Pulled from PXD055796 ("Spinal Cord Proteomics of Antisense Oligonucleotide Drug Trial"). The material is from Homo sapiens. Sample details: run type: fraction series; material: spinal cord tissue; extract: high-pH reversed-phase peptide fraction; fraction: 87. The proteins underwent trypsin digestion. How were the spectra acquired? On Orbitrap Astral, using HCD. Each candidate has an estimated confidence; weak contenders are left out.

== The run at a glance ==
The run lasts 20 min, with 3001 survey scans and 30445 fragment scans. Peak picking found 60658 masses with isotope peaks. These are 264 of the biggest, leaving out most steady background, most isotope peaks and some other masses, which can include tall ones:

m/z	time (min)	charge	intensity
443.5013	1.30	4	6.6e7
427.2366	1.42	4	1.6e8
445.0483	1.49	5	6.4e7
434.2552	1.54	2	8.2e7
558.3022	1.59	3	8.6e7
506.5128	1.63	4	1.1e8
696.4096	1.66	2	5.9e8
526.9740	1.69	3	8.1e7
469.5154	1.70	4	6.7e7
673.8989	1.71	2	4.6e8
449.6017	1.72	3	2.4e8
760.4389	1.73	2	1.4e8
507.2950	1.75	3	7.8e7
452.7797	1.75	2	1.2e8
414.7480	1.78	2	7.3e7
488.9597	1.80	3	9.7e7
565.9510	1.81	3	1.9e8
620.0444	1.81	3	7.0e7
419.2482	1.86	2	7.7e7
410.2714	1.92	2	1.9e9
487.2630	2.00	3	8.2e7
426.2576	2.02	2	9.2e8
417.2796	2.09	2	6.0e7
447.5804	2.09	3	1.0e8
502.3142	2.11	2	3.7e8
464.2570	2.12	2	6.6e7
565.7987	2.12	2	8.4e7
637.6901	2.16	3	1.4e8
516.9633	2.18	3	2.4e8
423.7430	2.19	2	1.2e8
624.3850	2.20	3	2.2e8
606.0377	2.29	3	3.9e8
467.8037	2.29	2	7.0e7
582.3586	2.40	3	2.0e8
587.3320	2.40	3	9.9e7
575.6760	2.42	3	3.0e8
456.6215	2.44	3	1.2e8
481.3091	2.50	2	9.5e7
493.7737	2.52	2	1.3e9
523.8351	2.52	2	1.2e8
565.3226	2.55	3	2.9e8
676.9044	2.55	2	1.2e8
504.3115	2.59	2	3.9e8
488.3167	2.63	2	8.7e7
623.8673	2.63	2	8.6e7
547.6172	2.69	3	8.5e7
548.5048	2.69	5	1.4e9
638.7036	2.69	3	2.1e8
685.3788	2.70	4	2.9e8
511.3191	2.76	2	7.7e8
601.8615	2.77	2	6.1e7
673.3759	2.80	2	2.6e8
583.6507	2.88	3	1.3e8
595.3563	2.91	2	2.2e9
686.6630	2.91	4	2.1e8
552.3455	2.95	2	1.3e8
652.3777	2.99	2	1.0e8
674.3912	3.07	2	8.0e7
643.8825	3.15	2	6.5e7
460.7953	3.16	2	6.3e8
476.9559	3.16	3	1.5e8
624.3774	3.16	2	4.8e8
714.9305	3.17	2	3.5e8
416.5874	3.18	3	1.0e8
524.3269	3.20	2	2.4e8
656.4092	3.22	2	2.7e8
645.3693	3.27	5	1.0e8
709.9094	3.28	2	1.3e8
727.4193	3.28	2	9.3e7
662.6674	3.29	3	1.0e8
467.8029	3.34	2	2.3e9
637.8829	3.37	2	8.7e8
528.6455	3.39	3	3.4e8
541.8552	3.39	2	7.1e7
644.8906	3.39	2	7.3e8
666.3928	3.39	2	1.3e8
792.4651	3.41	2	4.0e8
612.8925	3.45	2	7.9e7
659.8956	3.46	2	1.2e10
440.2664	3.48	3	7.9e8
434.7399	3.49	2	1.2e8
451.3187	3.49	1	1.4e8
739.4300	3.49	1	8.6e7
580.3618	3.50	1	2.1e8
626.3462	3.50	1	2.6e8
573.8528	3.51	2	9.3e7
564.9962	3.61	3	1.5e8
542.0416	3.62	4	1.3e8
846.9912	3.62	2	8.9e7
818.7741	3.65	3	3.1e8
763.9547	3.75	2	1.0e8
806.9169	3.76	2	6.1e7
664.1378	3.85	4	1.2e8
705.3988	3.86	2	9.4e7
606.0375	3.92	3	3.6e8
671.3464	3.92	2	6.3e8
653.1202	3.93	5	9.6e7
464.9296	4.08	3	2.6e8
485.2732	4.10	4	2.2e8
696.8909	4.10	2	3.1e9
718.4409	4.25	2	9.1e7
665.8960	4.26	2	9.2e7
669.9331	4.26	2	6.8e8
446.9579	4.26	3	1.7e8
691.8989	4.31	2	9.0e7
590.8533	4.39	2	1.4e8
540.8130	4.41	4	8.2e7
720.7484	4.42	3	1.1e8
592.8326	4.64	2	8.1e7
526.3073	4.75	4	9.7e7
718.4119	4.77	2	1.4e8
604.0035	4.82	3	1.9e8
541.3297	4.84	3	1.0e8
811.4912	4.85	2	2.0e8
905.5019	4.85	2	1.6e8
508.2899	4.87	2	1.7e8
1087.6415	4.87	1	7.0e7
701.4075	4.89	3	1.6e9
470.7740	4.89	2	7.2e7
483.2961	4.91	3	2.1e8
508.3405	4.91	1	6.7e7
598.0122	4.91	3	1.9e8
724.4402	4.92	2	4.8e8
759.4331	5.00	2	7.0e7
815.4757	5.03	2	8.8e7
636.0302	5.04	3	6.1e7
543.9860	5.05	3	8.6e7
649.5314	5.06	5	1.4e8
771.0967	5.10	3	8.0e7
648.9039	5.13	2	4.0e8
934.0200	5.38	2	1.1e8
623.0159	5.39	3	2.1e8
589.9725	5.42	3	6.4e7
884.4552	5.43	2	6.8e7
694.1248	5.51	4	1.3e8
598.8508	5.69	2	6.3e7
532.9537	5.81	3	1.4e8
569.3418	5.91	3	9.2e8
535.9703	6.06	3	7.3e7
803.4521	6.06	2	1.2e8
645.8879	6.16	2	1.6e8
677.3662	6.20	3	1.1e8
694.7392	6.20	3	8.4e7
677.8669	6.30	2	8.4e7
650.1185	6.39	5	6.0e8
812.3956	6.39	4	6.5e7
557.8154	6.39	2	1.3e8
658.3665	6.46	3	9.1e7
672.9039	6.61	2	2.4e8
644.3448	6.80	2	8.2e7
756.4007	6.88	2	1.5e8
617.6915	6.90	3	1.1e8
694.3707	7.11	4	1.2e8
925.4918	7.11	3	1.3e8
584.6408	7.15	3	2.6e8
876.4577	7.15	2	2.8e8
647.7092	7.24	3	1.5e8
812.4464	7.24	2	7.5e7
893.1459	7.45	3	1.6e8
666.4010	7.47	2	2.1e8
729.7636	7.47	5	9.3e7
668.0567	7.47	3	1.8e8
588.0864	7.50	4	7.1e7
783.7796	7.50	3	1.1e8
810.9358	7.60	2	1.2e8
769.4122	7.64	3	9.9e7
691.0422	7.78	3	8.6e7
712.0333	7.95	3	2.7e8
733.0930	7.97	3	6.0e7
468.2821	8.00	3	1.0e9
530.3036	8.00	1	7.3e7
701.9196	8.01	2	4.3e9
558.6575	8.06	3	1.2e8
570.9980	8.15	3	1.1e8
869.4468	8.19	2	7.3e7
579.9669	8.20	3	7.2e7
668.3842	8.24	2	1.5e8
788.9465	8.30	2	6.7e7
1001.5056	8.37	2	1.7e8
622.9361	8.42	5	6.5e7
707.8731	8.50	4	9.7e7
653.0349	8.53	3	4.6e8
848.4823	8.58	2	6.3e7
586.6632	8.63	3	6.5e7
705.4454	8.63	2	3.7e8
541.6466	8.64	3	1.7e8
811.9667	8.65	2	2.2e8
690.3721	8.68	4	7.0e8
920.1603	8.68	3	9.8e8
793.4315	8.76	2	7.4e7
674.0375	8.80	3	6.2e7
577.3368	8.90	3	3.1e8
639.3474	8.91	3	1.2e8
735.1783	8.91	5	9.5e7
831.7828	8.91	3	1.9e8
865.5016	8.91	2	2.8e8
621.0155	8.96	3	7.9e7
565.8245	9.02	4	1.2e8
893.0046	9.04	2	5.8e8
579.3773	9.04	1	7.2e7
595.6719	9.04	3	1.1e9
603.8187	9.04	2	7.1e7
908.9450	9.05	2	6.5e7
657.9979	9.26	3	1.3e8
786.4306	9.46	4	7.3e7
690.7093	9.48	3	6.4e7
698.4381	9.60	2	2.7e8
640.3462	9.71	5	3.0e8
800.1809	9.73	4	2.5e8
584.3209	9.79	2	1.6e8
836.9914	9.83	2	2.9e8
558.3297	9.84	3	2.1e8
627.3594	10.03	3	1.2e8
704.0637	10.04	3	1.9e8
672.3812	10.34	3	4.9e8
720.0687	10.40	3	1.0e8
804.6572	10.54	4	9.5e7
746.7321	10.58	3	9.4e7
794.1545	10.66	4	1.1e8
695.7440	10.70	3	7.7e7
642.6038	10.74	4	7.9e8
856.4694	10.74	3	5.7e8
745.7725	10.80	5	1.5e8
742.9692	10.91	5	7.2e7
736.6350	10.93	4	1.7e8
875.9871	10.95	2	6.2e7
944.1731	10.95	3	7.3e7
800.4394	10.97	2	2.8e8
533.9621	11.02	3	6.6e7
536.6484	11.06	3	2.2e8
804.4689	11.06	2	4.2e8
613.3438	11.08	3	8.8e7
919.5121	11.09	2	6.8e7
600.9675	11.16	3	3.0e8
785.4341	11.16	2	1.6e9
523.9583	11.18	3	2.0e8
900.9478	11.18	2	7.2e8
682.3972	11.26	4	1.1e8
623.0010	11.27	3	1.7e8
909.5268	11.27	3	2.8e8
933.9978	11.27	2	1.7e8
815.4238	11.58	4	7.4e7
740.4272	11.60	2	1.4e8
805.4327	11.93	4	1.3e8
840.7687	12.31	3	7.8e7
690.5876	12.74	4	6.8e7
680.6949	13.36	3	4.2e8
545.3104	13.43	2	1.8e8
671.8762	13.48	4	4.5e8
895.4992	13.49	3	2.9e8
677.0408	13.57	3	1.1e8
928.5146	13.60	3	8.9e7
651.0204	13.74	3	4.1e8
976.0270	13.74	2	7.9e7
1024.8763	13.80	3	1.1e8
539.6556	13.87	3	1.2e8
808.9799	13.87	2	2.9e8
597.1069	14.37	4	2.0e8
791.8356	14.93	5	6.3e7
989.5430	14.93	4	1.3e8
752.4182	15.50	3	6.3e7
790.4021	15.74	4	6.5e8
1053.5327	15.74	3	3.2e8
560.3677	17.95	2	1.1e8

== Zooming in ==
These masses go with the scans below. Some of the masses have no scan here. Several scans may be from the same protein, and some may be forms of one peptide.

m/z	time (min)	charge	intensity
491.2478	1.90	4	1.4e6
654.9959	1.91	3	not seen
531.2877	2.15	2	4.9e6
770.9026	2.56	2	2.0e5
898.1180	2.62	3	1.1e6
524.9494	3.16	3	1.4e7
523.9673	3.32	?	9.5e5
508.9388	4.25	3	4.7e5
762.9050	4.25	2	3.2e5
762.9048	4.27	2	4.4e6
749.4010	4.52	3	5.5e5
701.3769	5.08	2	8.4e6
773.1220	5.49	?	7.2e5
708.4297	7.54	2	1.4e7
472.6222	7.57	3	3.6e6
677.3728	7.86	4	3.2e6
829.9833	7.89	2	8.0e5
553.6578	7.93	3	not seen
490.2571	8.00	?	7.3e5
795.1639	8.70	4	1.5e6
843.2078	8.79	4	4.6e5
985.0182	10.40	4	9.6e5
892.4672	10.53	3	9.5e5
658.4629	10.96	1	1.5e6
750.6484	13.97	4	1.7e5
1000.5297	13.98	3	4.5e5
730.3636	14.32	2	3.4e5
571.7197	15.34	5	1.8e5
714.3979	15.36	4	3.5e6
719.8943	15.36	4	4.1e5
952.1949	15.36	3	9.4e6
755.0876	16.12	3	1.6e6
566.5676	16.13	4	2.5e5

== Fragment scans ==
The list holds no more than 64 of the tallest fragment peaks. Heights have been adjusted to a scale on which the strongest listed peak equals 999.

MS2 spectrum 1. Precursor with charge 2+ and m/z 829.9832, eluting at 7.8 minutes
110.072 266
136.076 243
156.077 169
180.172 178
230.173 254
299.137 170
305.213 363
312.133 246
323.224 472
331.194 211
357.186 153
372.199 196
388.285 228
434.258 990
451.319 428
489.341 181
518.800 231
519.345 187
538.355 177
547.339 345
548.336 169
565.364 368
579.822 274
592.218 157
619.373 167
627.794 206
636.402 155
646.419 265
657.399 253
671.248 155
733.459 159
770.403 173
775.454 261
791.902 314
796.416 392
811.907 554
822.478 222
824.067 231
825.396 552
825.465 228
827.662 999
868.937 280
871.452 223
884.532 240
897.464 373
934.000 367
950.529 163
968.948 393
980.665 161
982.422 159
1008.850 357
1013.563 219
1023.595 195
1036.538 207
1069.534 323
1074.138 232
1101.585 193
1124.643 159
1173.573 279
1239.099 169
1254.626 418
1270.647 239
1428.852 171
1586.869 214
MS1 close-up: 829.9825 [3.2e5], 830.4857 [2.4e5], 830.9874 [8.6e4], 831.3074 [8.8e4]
Top hit: [+304.2071]-EIVETFANK[+304.2071] (confidence 0.99)
From: E3 SUMO-protein ligase RanBP2 (RANBP2, P49792)
Annotation: {"451.319": "y1", "565.364": "y2", "636.402": "y3", "1013.563": "y6", "434.258": "b1", "547.339": "b2", "646.419": "b3", "775.454": "b4", "548.336": "y2-NH3", "619.373": "y3-NH3", "519.345": "a2", "305.213": "whole tag"}

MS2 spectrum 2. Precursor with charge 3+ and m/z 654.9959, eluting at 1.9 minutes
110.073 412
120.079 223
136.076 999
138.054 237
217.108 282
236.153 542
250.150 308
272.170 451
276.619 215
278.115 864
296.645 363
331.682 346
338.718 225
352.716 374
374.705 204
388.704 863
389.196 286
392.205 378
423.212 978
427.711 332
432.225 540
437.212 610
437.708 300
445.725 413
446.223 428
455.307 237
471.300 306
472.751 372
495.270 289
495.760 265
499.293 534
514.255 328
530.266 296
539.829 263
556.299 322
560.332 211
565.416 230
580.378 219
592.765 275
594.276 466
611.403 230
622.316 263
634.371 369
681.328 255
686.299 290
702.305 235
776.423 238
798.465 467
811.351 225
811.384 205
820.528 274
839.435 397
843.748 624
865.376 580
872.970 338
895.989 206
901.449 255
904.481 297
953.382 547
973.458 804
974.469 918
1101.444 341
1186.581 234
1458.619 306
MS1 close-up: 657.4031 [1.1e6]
Top hit: [+304.2071]-GHYNNVSC[+57.0215]AVFHPR with an M+1 precursor (confidence 0.99)
From: Coatomer subunit alpha (COPA, P53621)
Annotation: {"272.170": "y2", "556.299": "y4", "973.458": "y8", "1186.581": "y10", "499.293": "b2", "250.150": "b2++", "331.682": "b3++", "388.704": "b4++", "445.725": "b5++", "392.205": "y3-NH3", "437.212": "b5-NH3++", "530.266": "b7-NH3++", "471.300": "a2", "110.073": "imm. H", "120.079": "imm. F", "136.076": "imm. Y", "446.223": "b5++ isotope", "974.469": "y8 isotope"}

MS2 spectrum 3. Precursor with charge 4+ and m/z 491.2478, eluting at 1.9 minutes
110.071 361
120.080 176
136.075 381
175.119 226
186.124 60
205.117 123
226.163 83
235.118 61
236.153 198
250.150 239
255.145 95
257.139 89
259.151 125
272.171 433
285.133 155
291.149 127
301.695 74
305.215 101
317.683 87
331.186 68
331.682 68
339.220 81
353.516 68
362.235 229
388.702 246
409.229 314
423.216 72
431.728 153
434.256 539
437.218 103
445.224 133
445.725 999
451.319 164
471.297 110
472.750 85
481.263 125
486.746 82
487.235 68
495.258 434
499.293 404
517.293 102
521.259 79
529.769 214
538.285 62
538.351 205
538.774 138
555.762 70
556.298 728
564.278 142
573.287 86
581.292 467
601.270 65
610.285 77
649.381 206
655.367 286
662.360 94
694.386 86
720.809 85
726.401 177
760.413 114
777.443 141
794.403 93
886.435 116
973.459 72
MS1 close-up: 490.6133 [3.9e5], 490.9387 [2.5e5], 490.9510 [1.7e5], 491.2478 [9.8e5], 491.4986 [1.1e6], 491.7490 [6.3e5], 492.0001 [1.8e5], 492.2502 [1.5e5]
Top hit: [+304.2071]-GHYNNVSC[+57.0215]AVFHPR (confidence 0.99)
From: Coatomer subunit alpha (COPA, P53621)
Annotation: {"175.119": "y1", "272.171": "y2", "409.229": "y3", "205.117": "y3++", "556.298": "y4", "655.367": "y5", "726.401": "y6", "886.435": "y7", "973.459": "y8", "487.235": "y8++", "362.235": "b1", "499.293": "b2", "250.150": "b2++", "662.360": "b3", "331.682": "b3++", "388.702": "b4++", "445.725": "b5++", "495.258": "b6++", "538.774": "b7++", "564.278": "b12+++", "255.145": "y2-NH3", "538.285": "y4-H2O", "529.769": "b7-H2O++", "471.297": "a2", "486.746": "precursor-H2O++++", "235.118": "int. HP", "257.139": "int. FH-CO", "285.133": "int. FH", "110.071": "imm. H", "120.080": "imm. F", "136.075": "imm. Y", "305.215": "whole tag"}

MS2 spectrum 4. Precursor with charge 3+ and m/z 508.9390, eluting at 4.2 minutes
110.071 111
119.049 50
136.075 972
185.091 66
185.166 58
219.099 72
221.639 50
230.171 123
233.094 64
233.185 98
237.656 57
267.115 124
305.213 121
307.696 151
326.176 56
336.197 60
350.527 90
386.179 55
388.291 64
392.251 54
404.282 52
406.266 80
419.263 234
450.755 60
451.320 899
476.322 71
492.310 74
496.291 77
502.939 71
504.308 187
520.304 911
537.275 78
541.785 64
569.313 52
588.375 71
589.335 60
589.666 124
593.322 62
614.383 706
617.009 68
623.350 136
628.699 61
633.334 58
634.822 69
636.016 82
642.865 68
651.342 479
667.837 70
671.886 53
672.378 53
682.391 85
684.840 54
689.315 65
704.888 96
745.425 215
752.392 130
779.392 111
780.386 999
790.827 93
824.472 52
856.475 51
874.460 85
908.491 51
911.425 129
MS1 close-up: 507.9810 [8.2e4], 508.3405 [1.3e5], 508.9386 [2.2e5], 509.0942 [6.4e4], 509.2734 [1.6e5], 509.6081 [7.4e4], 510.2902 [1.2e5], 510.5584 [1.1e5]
Top hit: [+304.2071]-NTMEMYK[+304.2071] (confidence 0.99)
From: Catenin alpha-3 (CTNNA3, Q9UI47)
Annotation: {"451.320": "y1", "614.383": "y2", "307.696": "y2++", "745.425": "y3", "874.460": "y4", "419.263": "b1", "520.304": "b2", "651.342": "b3", "780.386": "b4", "911.425": "b5", "633.334": "b3-H2O", "492.310": "a2", "623.350": "a3", "752.392": "a4", "502.939": "precursor-H2O+++", "233.094": "int. TM", "136.075": "imm. Y", "305.213": "whole tag"}

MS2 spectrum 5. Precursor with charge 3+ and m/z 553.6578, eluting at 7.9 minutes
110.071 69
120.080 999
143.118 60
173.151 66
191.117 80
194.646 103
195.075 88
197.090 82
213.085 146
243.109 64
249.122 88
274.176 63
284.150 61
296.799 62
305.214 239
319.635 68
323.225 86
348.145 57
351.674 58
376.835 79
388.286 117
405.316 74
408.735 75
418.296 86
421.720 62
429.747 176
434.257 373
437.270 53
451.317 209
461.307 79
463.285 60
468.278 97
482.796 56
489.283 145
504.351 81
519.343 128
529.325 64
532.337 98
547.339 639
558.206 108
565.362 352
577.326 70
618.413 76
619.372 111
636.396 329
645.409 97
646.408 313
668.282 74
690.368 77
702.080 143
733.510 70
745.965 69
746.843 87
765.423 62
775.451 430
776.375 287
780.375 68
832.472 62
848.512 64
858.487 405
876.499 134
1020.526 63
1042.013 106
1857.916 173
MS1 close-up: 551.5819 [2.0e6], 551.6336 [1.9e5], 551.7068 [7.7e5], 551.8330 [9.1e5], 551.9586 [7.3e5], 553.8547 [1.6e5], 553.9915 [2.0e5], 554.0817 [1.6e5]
The same neutral mass as scan 1, in a different charge state and at about the same time. The peaks in common include scan 1's b1, b2, b3, b4, y1, y2 and y3.
Top hit: [+304.2071]-EIVETFANK[+304.2071] (confidence 0.99)
From: E3 SUMO-protein ligase RanBP2 (RANBP2, P49792)
Annotation: {"451.317": "y1", "565.362": "y2", "636.396": "y3", "434.257": "b1", "547.339": "b2", "646.408": "b3", "775.451": "b4", "876.499": "b5", "619.372": "y3-NH3", "529.325": "b2-H2O", "858.487": "b5-H2O", "519.343": "a2", "618.413": "a3", "249.122": "int. TF", "120.080": "imm. F", "305.214": "whole tag"}

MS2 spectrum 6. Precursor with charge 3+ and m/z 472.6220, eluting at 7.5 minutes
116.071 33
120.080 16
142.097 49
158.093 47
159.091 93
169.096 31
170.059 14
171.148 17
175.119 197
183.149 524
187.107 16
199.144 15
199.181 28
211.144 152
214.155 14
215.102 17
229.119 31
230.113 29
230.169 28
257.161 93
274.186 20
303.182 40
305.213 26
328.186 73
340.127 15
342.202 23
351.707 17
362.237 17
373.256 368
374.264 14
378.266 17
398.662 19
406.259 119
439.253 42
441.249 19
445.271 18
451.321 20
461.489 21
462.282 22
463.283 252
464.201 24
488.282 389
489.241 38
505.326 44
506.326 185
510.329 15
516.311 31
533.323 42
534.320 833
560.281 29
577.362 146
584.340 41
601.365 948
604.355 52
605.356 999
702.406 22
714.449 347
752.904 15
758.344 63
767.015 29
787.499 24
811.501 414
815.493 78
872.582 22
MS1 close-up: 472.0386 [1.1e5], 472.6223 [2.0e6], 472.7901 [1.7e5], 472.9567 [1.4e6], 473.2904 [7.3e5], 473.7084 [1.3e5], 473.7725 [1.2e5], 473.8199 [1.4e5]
Top hit: [+304.2071]-TGAAPIIDVVR (confidence 0.99)
From: Large ribosomal subunit protein uL15 (RPL27A, P46776)
Annotation: {"175.119": "y1", "274.186": "y2", "373.256": "y3", "488.282": "y4", "601.365": "y5", "714.449": "y6", "811.501": "y7", "406.259": "b1", "463.283": "b2", "534.320": "b3", "605.356": "b4", "702.406": "b5", "815.493": "b6", "158.093": "y1-NH3", "257.161": "y2-NH3", "584.340": "y5-NH3", "445.271": "b2-H2O", "516.311": "b3-H2O", "378.266": "a1", "506.326": "a3", "577.362": "a4", "787.499": "a6", "169.096": "int. AP", "171.148": "int. VV-CO", "183.149": "int. PI-CO", "187.107": "int. DV-CO", "199.144": "int. VV", "211.144": "int. PI", "215.102": "int. DV", "229.119": "int. ID", "328.186": "int. IDV", "342.202": "int. IID", "439.253": "int. PIID", "305.213": "whole tag"}

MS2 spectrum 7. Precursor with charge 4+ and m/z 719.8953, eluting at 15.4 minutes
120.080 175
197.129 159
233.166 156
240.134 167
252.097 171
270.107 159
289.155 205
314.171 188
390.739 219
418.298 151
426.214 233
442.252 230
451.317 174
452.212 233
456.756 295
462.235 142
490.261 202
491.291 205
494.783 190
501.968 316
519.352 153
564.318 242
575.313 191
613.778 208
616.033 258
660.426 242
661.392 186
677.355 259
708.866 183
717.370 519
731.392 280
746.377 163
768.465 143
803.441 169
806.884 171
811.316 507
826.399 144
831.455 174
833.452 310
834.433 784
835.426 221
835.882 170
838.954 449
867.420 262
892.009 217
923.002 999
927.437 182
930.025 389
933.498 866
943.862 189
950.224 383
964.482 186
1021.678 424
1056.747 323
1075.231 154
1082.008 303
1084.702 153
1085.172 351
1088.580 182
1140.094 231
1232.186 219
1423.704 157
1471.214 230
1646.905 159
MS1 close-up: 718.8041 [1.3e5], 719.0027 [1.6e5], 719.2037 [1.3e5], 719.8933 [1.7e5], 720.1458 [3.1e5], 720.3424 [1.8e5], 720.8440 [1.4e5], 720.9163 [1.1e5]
Top hit: [+304.2071]-WVDEVVPAAPYVTTLETLDK[+304.2071], carrying a sodium ion in place of a proton (+21.982 Da) at an undetermined site (confidence 0.40)
From: Ethanolamine-phosphate cytidylyltransferase (PCYT2, Q99447), if the peptide is right
Annotation: {"451.317": "y1", "390.739": "y4++", "803.441": "y11++", "838.954": "y12++", "923.002": "y14++", "491.291": "b1", "834.433": "b4", "933.498": "b5", "564.318": "y7-H2O++", "240.134": "int. PAA"}

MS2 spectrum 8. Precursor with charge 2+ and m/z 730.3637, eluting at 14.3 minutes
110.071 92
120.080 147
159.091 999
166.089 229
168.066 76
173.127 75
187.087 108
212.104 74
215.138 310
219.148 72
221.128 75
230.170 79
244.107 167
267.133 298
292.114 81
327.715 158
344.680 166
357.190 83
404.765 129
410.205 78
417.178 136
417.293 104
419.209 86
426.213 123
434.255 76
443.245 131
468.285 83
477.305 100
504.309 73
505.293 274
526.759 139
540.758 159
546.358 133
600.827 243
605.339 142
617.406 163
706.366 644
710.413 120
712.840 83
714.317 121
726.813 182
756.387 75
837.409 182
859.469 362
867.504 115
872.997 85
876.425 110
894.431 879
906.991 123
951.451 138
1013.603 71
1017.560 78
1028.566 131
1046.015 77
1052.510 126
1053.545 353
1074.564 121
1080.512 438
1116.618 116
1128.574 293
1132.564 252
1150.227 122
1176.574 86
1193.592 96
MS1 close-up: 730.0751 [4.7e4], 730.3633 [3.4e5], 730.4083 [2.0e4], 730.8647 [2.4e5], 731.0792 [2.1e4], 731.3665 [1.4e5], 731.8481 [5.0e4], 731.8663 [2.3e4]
Top hit: [+304.2071]-EASNMGWLTF (confidence 0.99)
From: Protein flightless-1 homolog (FLII, Q13045)
Annotation: {"166.089": "y1", "267.133": "y2", "434.255": "b1", "505.293": "b2", "706.366": "b4", "837.409": "b5", "894.431": "b6", "1080.512": "b7", "1193.592": "b8", "876.425": "b6-H2O", "1176.574": "b8-NH3", "477.305": "a2", "1052.510": "a7", "215.138": "int. LT", "244.107": "int. GW", "357.190": "int. GWL", "120.080": "imm. F", "159.091": "imm. W"}

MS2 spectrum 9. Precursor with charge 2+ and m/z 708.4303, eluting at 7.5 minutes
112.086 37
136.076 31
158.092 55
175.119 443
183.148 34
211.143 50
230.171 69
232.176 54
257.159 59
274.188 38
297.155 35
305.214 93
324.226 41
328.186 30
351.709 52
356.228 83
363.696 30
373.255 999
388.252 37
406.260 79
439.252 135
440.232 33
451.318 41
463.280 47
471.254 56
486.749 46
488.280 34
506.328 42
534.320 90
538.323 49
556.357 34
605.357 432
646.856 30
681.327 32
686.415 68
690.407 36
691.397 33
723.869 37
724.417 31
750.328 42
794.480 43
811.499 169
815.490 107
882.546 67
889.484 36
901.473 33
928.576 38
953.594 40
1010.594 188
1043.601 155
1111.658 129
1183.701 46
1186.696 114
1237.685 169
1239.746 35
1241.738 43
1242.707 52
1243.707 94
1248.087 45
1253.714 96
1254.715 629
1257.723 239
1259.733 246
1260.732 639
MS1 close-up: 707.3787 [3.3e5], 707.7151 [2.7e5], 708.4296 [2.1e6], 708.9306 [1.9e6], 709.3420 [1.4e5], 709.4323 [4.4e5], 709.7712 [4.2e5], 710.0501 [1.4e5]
The same neutral mass as scan 6, in a different charge state and at about the same time. Shared peaks include that scan's b3, b4, b6, y1, y2, y3, y4 and y7.
Top hit: [+304.2071]-TGAAPIIDVVR (confidence 0.99)
From: Large ribosomal subunit protein uL15 (RPL27A, P46776)
Annotation: {"175.119": "y1", "274.188": "y2", "373.255": "y3", "488.280": "y4", "811.499": "y7", "882.546": "y8", "1010.594": "y10", "406.260": "b1", "463.280": "b2", "534.320": "b3", "605.357": "b4", "815.490": "b6", "928.576": "b7", "1043.601": "b8", "1241.738": "b10", "158.092": "y1-NH3", "257.159": "y2-NH3", "356.228": "y3-NH3", "471.254": "y4-NH3", "794.480": "y7-NH3", "506.328": "a3", "183.148": "int. PI-CO", "211.143": "int. PI", "297.155": "int. GAAP", "324.226": "int. PII", "328.186": "int. IDV", "439.252": "int. PIID", "538.323": "int. PIIDV", "112.086": "imm. R-NH3", "305.214": "whole tag"}

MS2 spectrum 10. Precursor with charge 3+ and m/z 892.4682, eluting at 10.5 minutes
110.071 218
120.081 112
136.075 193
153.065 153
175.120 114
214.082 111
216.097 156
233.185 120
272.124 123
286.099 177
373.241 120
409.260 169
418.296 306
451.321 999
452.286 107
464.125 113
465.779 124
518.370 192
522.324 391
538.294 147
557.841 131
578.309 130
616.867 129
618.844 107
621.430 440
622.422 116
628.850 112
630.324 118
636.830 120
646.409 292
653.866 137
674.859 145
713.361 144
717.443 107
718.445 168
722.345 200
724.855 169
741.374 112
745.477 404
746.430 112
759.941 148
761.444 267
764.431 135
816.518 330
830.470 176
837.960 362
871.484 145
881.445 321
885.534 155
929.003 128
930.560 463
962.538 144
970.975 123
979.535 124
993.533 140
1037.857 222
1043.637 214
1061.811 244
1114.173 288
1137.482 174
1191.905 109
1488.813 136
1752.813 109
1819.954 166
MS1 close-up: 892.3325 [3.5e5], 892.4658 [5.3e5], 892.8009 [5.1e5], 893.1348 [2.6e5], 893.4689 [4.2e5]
Top hit: [+304.2071]-LVEVANLAC[+57.0215]SM[+15.9949]STNEDGIK[+304.2071] (confidence 0.99)
From: Catenin alpha-3 (CTNNA3, Q9UI47)
Annotation: {"451.321": "y1", "621.430": "y3", "979.535": "y6", "418.296": "b1", "646.409": "b3", "745.477": "b4", "816.518": "b5", "930.560": "b6", "1043.637": "b7", "718.445": "y4-H2O"}

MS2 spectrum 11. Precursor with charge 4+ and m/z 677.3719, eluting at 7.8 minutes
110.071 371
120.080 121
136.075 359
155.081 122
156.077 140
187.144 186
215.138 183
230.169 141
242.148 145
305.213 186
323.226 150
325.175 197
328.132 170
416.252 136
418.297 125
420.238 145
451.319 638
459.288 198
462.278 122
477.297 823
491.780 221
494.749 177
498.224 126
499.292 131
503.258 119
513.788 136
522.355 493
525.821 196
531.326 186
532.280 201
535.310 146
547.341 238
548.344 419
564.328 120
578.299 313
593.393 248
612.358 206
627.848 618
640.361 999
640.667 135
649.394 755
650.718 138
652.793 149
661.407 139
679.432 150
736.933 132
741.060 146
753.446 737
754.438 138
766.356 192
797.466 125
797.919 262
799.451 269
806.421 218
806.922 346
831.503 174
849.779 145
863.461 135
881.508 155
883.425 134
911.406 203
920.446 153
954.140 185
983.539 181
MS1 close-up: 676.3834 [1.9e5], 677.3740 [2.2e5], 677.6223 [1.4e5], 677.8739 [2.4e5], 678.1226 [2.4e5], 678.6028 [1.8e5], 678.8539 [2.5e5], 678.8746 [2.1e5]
Top hit: [+304.2071]-ATYIQTIEEGINTHTHAAK[+304.2071] (confidence 0.99)
From: Supervillin (SVIL, O95425)
Annotation: {"451.319": "y1", "522.355": "y2", "593.393": "y3", "831.503": "y5", "416.252": "y5++", "535.310": "y7++", "806.421": "y12++", "477.297": "b2", "640.361": "b3", "753.446": "b4", "881.508": "b5", "459.288": "b2-H2O", "110.071": "imm. H", "136.075": "imm. Y", "305.213": "whole tag", "806.922": "y12++ isotope"}

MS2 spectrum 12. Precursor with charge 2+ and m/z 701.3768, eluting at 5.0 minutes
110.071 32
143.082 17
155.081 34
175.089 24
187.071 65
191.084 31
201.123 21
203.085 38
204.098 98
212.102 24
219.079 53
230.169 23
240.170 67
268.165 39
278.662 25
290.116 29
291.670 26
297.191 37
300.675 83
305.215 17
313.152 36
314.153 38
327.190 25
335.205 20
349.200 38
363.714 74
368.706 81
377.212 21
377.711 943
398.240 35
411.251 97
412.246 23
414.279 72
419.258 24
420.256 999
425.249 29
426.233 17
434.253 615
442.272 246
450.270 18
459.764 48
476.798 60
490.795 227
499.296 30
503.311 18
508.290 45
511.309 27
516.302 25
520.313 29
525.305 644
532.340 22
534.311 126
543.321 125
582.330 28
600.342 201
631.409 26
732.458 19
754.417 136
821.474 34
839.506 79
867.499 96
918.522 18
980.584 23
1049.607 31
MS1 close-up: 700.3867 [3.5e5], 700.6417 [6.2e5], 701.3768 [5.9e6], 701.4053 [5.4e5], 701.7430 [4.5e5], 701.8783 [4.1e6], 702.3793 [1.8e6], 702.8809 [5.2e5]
Top hit: [+304.2071]-HTGPGLLSMAN (confidence 0.50); alternatively [+304.2071]-HTGPGILSMAN (confidence 0.50)
From: E3 SUMO-protein ligase RanBP2 (RANBP2, P49792) (or a close relative)
Annotation for the first candidate: {"204.098": "y2", "442.272": "b1", "543.321": "b2", "600.342": "b3", "754.417": "b5", "377.711": "b5++", "867.499": "b6", "434.253": "b6++", "980.584": "b7", "490.795": "b7++", "534.311": "b8++", "187.071": "y2-NH3", "525.305": "b2-H2O", "582.330": "b3-H2O", "368.706": "b5-H2O++", "425.249": "b6-H2O++", "1049.607": "b8-H2O", "414.279": "a1", "839.506": "a6", "155.081": "int. GP", "175.089": "int. MA-CO", "191.084": "int. SM-CO", "201.123": "int. LS", "203.085": "int. MA", "212.102": "int. GPG", "219.079": "int. SM", "268.165": "int. PGL", "290.116": "int. SMA", "313.152": "int. TGPG", "110.071": "imm. H", "305.215": "whole tag"}

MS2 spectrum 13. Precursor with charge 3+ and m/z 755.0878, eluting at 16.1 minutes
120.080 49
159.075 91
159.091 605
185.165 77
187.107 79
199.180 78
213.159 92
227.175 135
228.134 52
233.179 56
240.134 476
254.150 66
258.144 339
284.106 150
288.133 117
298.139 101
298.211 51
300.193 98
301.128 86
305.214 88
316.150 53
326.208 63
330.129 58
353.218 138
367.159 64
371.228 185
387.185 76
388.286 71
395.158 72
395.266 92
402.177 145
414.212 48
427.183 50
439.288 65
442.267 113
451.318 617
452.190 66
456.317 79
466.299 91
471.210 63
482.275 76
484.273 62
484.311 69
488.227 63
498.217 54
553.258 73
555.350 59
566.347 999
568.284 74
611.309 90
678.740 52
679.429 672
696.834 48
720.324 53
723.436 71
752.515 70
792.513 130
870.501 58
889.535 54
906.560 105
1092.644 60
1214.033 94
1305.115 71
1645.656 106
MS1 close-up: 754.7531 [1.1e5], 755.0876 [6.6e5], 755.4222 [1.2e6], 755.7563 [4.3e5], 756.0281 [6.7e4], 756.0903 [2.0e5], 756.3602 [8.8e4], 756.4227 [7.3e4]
Top hit: ASVLLASVEEATWNLLDK[+304.2071] (confidence 0.99)
From: Catenin alpha-3 (CTNNA3, Q9UI47)
Annotation: {"451.318": "y1", "566.347": "y2", "679.429": "y3", "792.513": "y4", "906.560": "y5", "1092.644": "y6", "159.075": "b2", "258.144": "b3", "371.228": "b4", "484.311": "b5", "555.350": "b6", "889.535": "y5-NH3", "240.134": "b3-H2O", "353.218": "b4-H2O", "466.299": "b5-H2O", "723.436": "b8-H2O", "456.317": "a5", "185.165": "int. VL-CO", "187.107": "int. SV", "199.180": "int. LL-CO", "213.159": "int. VL", "227.175": "int. LL", "228.134": "int. NL", "288.133": "int. TW", "298.139": "int. SVE-H2O", "298.211": "int. LLA", "300.193": "int. SVL", "301.128": "int. WN", "316.150": "int. SVE", "330.129": "int. EEA", "387.185": "int. ASVE", "402.177": "int. TWN", "414.212": "int. WNL", "159.091": "imm. W", "305.214": "whole tag"}

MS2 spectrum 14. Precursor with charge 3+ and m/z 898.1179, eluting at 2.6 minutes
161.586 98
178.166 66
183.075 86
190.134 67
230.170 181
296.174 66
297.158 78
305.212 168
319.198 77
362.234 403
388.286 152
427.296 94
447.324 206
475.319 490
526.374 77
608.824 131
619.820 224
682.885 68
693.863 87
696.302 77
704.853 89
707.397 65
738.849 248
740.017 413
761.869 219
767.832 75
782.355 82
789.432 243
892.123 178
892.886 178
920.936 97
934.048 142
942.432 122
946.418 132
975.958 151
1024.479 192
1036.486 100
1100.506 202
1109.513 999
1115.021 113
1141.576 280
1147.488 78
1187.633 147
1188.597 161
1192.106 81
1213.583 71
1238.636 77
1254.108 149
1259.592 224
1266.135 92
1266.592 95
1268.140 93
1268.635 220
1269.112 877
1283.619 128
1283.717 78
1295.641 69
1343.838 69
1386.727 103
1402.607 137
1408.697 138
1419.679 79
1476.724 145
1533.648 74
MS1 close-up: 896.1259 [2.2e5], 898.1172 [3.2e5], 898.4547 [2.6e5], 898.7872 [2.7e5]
Top hit: [+304.2071]-GQTGN[+0.9840]SSRGPGDGGNRDHWK[+304.2071] (confidence 0.20); alternatively [+304.2071]-GQ[+0.9840]TGNSSRGPGDGGNRDHWK[+304.2071] (confidence 0.05)
From: Eukaryotic translation initiation factor 4B (EIF4B, P23588), if the peptide is right
Annotation for the first candidate: {"319.198": "y2++", "608.824": "y7++", "362.234": "b1", "1419.679": "b12", "1476.724": "b13", "738.849": "b13++", "892.123": "precursor-H2O+++", "305.212": "whole tag"}

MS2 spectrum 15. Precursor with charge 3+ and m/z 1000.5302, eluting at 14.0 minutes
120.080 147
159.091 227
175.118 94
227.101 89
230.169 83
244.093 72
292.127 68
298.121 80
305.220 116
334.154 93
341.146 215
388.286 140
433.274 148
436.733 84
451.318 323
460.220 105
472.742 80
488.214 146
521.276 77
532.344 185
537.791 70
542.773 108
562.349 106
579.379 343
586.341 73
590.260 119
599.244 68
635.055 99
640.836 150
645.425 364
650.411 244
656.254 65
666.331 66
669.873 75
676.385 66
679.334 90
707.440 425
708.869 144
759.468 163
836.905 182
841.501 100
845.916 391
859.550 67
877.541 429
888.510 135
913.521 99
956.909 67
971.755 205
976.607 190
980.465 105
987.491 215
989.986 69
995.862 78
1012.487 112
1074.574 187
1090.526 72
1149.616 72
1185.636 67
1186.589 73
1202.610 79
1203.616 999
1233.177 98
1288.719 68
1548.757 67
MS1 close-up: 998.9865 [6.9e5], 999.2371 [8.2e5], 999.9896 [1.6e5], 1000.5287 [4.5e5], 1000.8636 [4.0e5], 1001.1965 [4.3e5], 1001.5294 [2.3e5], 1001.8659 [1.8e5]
Top hit: [+304.2071]-QVINEGEEPENFFWVGIGAQK[+304.2071] (confidence 0.99)
From: Protein flightless-1 homolog (FLII, Q13045)
Annotation: {"451.318": "y1", "579.379": "y2", "650.411": "y3", "707.440": "y4", "877.541": "y6", "976.607": "y7", "433.274": "b1", "532.344": "b2", "645.425": "b3", "759.468": "b4", "888.510": "b5", "1074.574": "b7", "1203.616": "b8", "562.349": "y2-NH3", "1186.589": "b8-NH3", "227.101": "int. EP", "244.093": "int. NE", "334.154": "int. FW", "341.146": "int. PEN", "488.214": "int. PENF", "120.080": "imm. F", "159.091": "imm. W"}

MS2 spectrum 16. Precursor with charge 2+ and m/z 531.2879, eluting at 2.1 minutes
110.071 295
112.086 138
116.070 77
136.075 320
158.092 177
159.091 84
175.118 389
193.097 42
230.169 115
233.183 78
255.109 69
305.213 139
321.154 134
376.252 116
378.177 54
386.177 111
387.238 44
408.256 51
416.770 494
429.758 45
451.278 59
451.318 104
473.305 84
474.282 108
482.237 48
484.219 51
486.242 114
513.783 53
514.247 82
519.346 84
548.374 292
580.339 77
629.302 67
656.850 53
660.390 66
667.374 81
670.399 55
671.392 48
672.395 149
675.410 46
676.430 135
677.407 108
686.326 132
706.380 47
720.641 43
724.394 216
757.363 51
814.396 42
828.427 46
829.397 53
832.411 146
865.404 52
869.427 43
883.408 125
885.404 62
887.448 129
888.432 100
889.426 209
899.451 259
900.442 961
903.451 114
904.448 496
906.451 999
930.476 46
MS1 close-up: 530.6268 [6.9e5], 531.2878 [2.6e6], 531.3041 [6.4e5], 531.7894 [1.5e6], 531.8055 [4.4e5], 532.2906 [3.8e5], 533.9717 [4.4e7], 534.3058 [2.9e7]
Top hit: [+304.2071]-AFGSGYR (confidence 0.95)
From: Eukaryotic translation initiation factor 4B (EIF4B, P23588)
Annotation: {"175.118": "y1", "482.237": "y4", "686.326": "y6", "376.252": "b1", "580.339": "b3", "667.374": "b4", "724.394": "b5", "887.448": "b6", "158.092": "y1-NH3", "321.154": "y2-NH3", "378.177": "y3-NH3", "706.380": "b5-H2O", "112.086": "imm. R-NH3", "136.075": "imm. Y", "305.213": "whole tag"}

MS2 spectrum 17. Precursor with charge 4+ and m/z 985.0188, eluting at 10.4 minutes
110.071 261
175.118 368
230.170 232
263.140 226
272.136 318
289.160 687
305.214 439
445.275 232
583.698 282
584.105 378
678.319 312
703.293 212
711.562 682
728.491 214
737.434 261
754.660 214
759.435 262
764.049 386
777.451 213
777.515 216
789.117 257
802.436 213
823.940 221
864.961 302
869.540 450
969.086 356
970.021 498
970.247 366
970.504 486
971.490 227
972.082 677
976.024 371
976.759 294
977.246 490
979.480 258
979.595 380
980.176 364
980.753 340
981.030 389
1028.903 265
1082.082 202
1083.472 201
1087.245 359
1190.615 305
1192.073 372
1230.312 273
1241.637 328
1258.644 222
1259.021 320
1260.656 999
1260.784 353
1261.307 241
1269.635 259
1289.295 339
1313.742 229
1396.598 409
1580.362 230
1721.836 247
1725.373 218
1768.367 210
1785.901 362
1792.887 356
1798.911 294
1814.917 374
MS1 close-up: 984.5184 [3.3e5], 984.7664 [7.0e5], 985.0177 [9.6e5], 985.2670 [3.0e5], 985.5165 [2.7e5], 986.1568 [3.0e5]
Top hit: [+304.2071]-TESTFK[+304.2071]NTEISFK[+304.2071]LGQEFEETTADNR with an M+2 precursor (confidence 0.60)
From: Myelin P2 protein (PMP2, P02689), if the peptide is right
Annotation: {"175.118": "y1", "289.160": "y2", "1396.598": "y12", "971.490": "y14++", "759.435": "b8++", "823.940": "b9++", "272.136": "y2-NH3", "1814.917": "b24-H2O++", "305.214": "whole tag"}

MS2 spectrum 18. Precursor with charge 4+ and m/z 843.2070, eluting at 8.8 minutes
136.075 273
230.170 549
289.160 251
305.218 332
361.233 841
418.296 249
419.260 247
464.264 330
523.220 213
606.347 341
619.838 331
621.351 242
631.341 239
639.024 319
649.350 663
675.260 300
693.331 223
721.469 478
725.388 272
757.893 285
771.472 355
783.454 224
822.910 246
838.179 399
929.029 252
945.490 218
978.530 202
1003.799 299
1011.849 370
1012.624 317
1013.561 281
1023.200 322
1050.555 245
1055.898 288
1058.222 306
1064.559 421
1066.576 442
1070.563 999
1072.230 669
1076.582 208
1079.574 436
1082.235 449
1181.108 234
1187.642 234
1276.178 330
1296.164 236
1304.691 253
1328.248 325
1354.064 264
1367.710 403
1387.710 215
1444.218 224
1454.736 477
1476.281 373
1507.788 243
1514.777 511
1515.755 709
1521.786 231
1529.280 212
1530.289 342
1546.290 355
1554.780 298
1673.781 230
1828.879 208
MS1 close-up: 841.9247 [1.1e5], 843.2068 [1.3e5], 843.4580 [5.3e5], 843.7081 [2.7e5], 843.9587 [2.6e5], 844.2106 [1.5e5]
Top hit: [+304.2071]-NTEISFK[+304.2071]LGQEFEETTADNRK[+304.2071] (confidence 0.90)
From: Myelin P2 protein (PMP2, P02689)
Annotation: {"721.469": "y3", "361.233": "y3++", "619.838": "y8++", "1367.710": "y9", "1514.777": "y10", "757.893": "y10++", "1828.879": "y13", "1187.642": "y15++", "1304.691": "y17++", "1476.281": "y20++", "419.260": "b1", "649.350": "b3", "771.472": "b8++", "1066.576": "b13++", "1296.164": "y17-NH3++", "631.341": "b3-H2O", "978.530": "b6-H2O", "621.351": "a3"}

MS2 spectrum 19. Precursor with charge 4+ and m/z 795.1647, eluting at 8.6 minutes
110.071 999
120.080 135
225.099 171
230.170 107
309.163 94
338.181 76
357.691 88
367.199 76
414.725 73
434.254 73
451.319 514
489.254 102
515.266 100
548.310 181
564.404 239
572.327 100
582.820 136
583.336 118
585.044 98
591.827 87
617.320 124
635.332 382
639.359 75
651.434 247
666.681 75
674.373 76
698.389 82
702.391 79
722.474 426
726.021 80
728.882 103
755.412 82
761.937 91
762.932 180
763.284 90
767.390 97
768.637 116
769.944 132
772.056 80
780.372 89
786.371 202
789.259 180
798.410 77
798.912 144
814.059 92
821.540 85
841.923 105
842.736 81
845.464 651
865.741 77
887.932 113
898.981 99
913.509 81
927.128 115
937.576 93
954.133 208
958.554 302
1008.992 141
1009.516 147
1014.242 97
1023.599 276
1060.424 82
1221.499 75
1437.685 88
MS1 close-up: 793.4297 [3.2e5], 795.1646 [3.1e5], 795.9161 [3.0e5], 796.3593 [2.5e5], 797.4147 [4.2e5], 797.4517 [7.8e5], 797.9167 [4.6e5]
Top hit: [+304.2071]-ENSPLLHSIC[+57.0215]SAC[+57.0215]LEHSDVASLK[+304.2071] with an M+2 precursor (confidence 0.99)
From: Catenin alpha-3 (CTNNA3, Q9UI47)
Annotation: {"451.319": "y1", "564.404": "y2", "651.434": "y3", "722.474": "y4", "821.540": "y5", "1023.599": "y7", "434.254": "b1", "635.332": "b3", "845.464": "b5", "958.554": "b6", "591.827": "b8++", "572.327": "y8-NH3++", "617.320": "b3-H2O", "582.820": "b8-H2O++", "639.359": "b9-H2O++", "798.410": "b12-H2O++", "798.912": "b12-NH3++", "225.099": "int. HS", "338.181": "int. LHS", "110.071": "imm. H"}

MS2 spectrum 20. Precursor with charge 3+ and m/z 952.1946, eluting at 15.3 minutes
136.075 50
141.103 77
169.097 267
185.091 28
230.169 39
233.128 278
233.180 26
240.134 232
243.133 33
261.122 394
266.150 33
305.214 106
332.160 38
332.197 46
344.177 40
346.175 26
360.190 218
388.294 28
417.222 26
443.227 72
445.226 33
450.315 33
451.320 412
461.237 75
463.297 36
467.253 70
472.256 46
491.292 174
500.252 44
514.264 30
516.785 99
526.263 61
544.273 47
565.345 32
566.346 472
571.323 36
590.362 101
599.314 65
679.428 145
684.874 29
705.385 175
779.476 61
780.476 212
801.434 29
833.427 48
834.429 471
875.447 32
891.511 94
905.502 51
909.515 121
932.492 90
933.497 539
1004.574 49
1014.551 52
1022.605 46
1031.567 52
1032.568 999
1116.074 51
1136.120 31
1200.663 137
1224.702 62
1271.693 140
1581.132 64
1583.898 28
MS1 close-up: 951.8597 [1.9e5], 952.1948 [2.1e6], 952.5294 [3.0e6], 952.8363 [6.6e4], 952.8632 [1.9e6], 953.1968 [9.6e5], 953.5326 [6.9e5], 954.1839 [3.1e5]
Top hit: [+304.2071]-WVDEVVPAAPYVTTLETLDK[+304.2071] (confidence 0.99)
From: Ethanolamine-phosphate cytidylyltransferase (PCYT2, Q99447)
Annotation: {"451.320": "y1", "566.346": "y2", "679.428": "y3", "780.476": "y4", "909.515": "y5", "1022.605": "y6", "1224.702": "y8", "1583.898": "y11", "491.292": "b1", "590.362": "b2", "705.385": "b3", "834.429": "b4", "933.497": "b5", "1032.568": "b6", "1200.663": "b8", "1271.693": "b9", "891.511": "y5-H2O", "1014.551": "b6-H2O", "463.297": "a1", "905.502": "a5", "1004.574": "a6", "141.103": "int. PA-CO", "169.097": "int. PA", "233.128": "int. PY-CO", "240.134": "int. PAA", "243.133": "int. LE", "261.122": "int. PY", "332.160": "int. APY", "360.190": "int. PYV", "445.226": "int. TTLE", "461.237": "int. PYVT", "500.252": "int. PAAPY", "599.314": "int. PAAPYV", "136.075": "imm. Y", "305.214": "whole tag"}

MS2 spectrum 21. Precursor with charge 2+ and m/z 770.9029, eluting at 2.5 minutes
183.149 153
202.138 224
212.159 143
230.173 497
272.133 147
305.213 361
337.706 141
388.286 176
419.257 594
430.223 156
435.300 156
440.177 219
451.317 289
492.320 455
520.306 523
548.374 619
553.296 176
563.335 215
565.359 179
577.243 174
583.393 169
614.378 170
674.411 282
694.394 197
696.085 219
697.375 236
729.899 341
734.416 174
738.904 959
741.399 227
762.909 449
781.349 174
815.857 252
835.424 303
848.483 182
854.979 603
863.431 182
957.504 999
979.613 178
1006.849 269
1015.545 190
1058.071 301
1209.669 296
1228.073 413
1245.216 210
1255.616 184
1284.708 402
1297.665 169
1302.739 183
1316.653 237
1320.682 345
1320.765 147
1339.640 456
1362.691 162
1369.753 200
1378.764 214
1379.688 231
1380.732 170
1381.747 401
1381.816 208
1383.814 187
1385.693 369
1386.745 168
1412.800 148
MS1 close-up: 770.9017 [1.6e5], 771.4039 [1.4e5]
Relative to scan 4, the neutral mass is about 16.00 Da heavier. Recurring here: that scan's b1, b2, y1 and y2.
Top hit: [+304.2071]-NTMEM[+15.9949]YK[+304.2071] (confidence 0.50); alternatively [+304.2071]-NTM[+15.9949]EMYK[+304.2071] (confidence 0.40)
From: Catenin alpha-3 (CTNNA3, Q9UI47)
Annotation for the first candidate: {"451.317": "y1", "614.378": "y2", "419.257": "b1", "520.306": "b2", "957.504": "y5-CH4SO", "863.431": "b5-CH4SO", "738.904": "precursor-CH4SO++", "305.213": "whole tag"}

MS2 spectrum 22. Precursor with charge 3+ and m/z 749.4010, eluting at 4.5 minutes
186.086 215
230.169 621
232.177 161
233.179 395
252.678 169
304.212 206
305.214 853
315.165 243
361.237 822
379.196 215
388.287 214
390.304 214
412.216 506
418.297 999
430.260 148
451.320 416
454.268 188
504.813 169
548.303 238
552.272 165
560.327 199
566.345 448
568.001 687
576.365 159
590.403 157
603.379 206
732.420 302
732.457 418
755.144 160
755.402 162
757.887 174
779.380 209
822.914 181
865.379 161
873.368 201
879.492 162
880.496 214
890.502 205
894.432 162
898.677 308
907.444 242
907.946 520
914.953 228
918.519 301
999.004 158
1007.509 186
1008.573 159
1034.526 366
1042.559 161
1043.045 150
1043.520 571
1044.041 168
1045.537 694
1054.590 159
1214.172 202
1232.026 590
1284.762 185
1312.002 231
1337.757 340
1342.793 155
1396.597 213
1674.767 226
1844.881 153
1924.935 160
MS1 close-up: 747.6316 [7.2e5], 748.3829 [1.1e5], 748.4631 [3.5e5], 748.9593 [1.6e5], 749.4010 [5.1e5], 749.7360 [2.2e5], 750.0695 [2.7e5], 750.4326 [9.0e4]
Top hit: [+304.2071]-LGQEFEETTADNRK[+304.2071] (confidence 0.99)
From: Myelin P2 protein (PMP2, P02689)
Annotation: {"451.320": "y1", "304.212": "y2++", "361.237": "y3++", "454.268": "y5++", "1008.573": "y6", "757.887": "y10++", "914.953": "y13++", "418.297": "b1", "603.379": "b3", "732.420": "b4", "879.492": "b5", "590.403": "y2-NH3", "890.502": "y5-NH3", "390.304": "a1", "305.214": "whole tag"}

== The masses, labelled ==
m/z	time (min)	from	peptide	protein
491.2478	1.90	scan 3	[+304.2071]-GHYNNVSC[+57.0215]AVFHPR	COPA
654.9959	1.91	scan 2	[+304.2071]-GHYNNVSC[+57.0215]AVFHPR with an M+1 precursor	COPA
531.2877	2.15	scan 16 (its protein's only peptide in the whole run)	[+304.2071]-AFGSGYR	EIF4B (rests on one peptide)
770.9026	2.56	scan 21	[+304.2071]-NTMEM[+15.9949]YK[+304.2071] (site uncertain)	CTNNA3
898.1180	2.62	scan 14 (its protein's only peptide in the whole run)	[+304.2071]-GQTGN[+0.9840]SSRGPGDGGNRDHWK[+304.2071] (only a guess)	EIF4B, if the peptide is right (rests on one peptide)
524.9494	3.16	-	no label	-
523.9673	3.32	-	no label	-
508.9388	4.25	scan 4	[+304.2071]-NTMEMYK[+304.2071]	CTNNA3
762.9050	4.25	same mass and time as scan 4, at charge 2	[+304.2071]-NTMEMYK[+304.2071]	CTNNA3
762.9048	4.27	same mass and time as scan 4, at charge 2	[+304.2071]-NTMEMYK[+304.2071]	CTNNA3
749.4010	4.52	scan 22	[+304.2071]-LGQEFEETTADNRK[+304.2071]	PMP2
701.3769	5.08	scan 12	[+304.2071]-HTGPGLLSMAN (I or L uncertain)	RANBP2 (or a close relative)
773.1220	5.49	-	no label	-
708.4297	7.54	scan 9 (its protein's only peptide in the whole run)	[+304.2071]-TGAAPIIDVVR	RPL27A (rests on one peptide)
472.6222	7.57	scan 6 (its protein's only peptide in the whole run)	[+304.2071]-TGAAPIIDVVR	RPL27A (rests on one peptide)
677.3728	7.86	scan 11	[+304.2071]-ATYIQTIEEGINTHTHAAK[+304.2071]	SVIL
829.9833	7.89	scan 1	[+304.2071]-EIVETFANK[+304.2071]	RANBP2
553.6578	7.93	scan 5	[+304.2071]-EIVETFANK[+304.2071]	RANBP2
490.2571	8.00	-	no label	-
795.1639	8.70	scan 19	[+304.2071]-ENSPLLHSIC[+57.0215]SAC[+57.0215]LEHSDVASLK[+304.2071] with an M+2 precursor	CTNNA3
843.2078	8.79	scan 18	[+304.2071]-NTEISFK[+304.2071]LGQEFEETTADNRK[+304.2071]	PMP2
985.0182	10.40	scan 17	[+304.2071]-TESTFK[+304.2071]NTEISFK[+304.2071]LGQEFEETTADNR with an M+2 precursor (uncertain)	PMP2, if the peptide is right
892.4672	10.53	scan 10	[+304.2071]-LVEVANLAC[+57.0215]SM[+15.9949]STNEDGIK[+304.2071]	CTNNA3
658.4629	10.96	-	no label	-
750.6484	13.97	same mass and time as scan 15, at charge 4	[+304.2071]-QVINEGEEPENFFWVGIGAQK[+304.2071]	FLII
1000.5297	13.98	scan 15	[+304.2071]-QVINEGEEPENFFWVGIGAQK[+304.2071]	FLII
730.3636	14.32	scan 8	[+304.2071]-EASNMGWLTF	FLII
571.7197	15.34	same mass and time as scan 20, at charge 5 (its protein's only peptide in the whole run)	[+304.2071]-WVDEVVPAAPYVTTLETLDK[+304.2071]	PCYT2 (rests on one peptide)
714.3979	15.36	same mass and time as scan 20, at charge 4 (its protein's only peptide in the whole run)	[+304.2071]-WVDEVVPAAPYVTTLETLDK[+304.2071]	PCYT2 (rests on one peptide)
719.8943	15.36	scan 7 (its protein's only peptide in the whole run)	[+304.2071]-WVDEVVPAAPYVTTLETLDK[+304.2071] and a sodium ion in place of a proton (+21.982 Da), position not fixed by the fragments (only a guess)	PCYT2, if the peptide is right (rests on one peptide)
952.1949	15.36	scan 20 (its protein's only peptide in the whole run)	[+304.2071]-WVDEVVPAAPYVTTLETLDK[+304.2071]	PCYT2 (rests on one peptide)
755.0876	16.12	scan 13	ASVLLASVEEATWNLLDK[+304.2071]	CTNNA3
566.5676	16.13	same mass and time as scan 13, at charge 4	ASVLLASVEEATWNLLDK[+304.2071]	CTNNA3

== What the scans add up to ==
- Scans 1, 5 and 12: 2 peptides of E3 SUMO-protein ligase RanBP2 (RANBP2, P49792). These scans cover residues 371-379 and 3152-3162 of its 3224 residues. 1 of the peptides could also come from a close relative.
- Scans 4, 10, 13, 19 and 21: 4 peptides of Catenin alpha-3 (CTNNA3, Q9UI47). These scans cover residues 55-72, 213-235, 425-443 and 477-483 of its 895 residues.
- Scans 8 and 15: 2 peptides of Protein flightless-1 homolog (FLII, Q13045). These scans cover residues 991-1000 and 1132-1152 of its 1269 residues.
- Scans 18 and 22: 2 peptides of Myelin P2 protein (PMP2, P02689). These scans cover residues 60-80 of its 132 residues. Scan 17 may belong here too.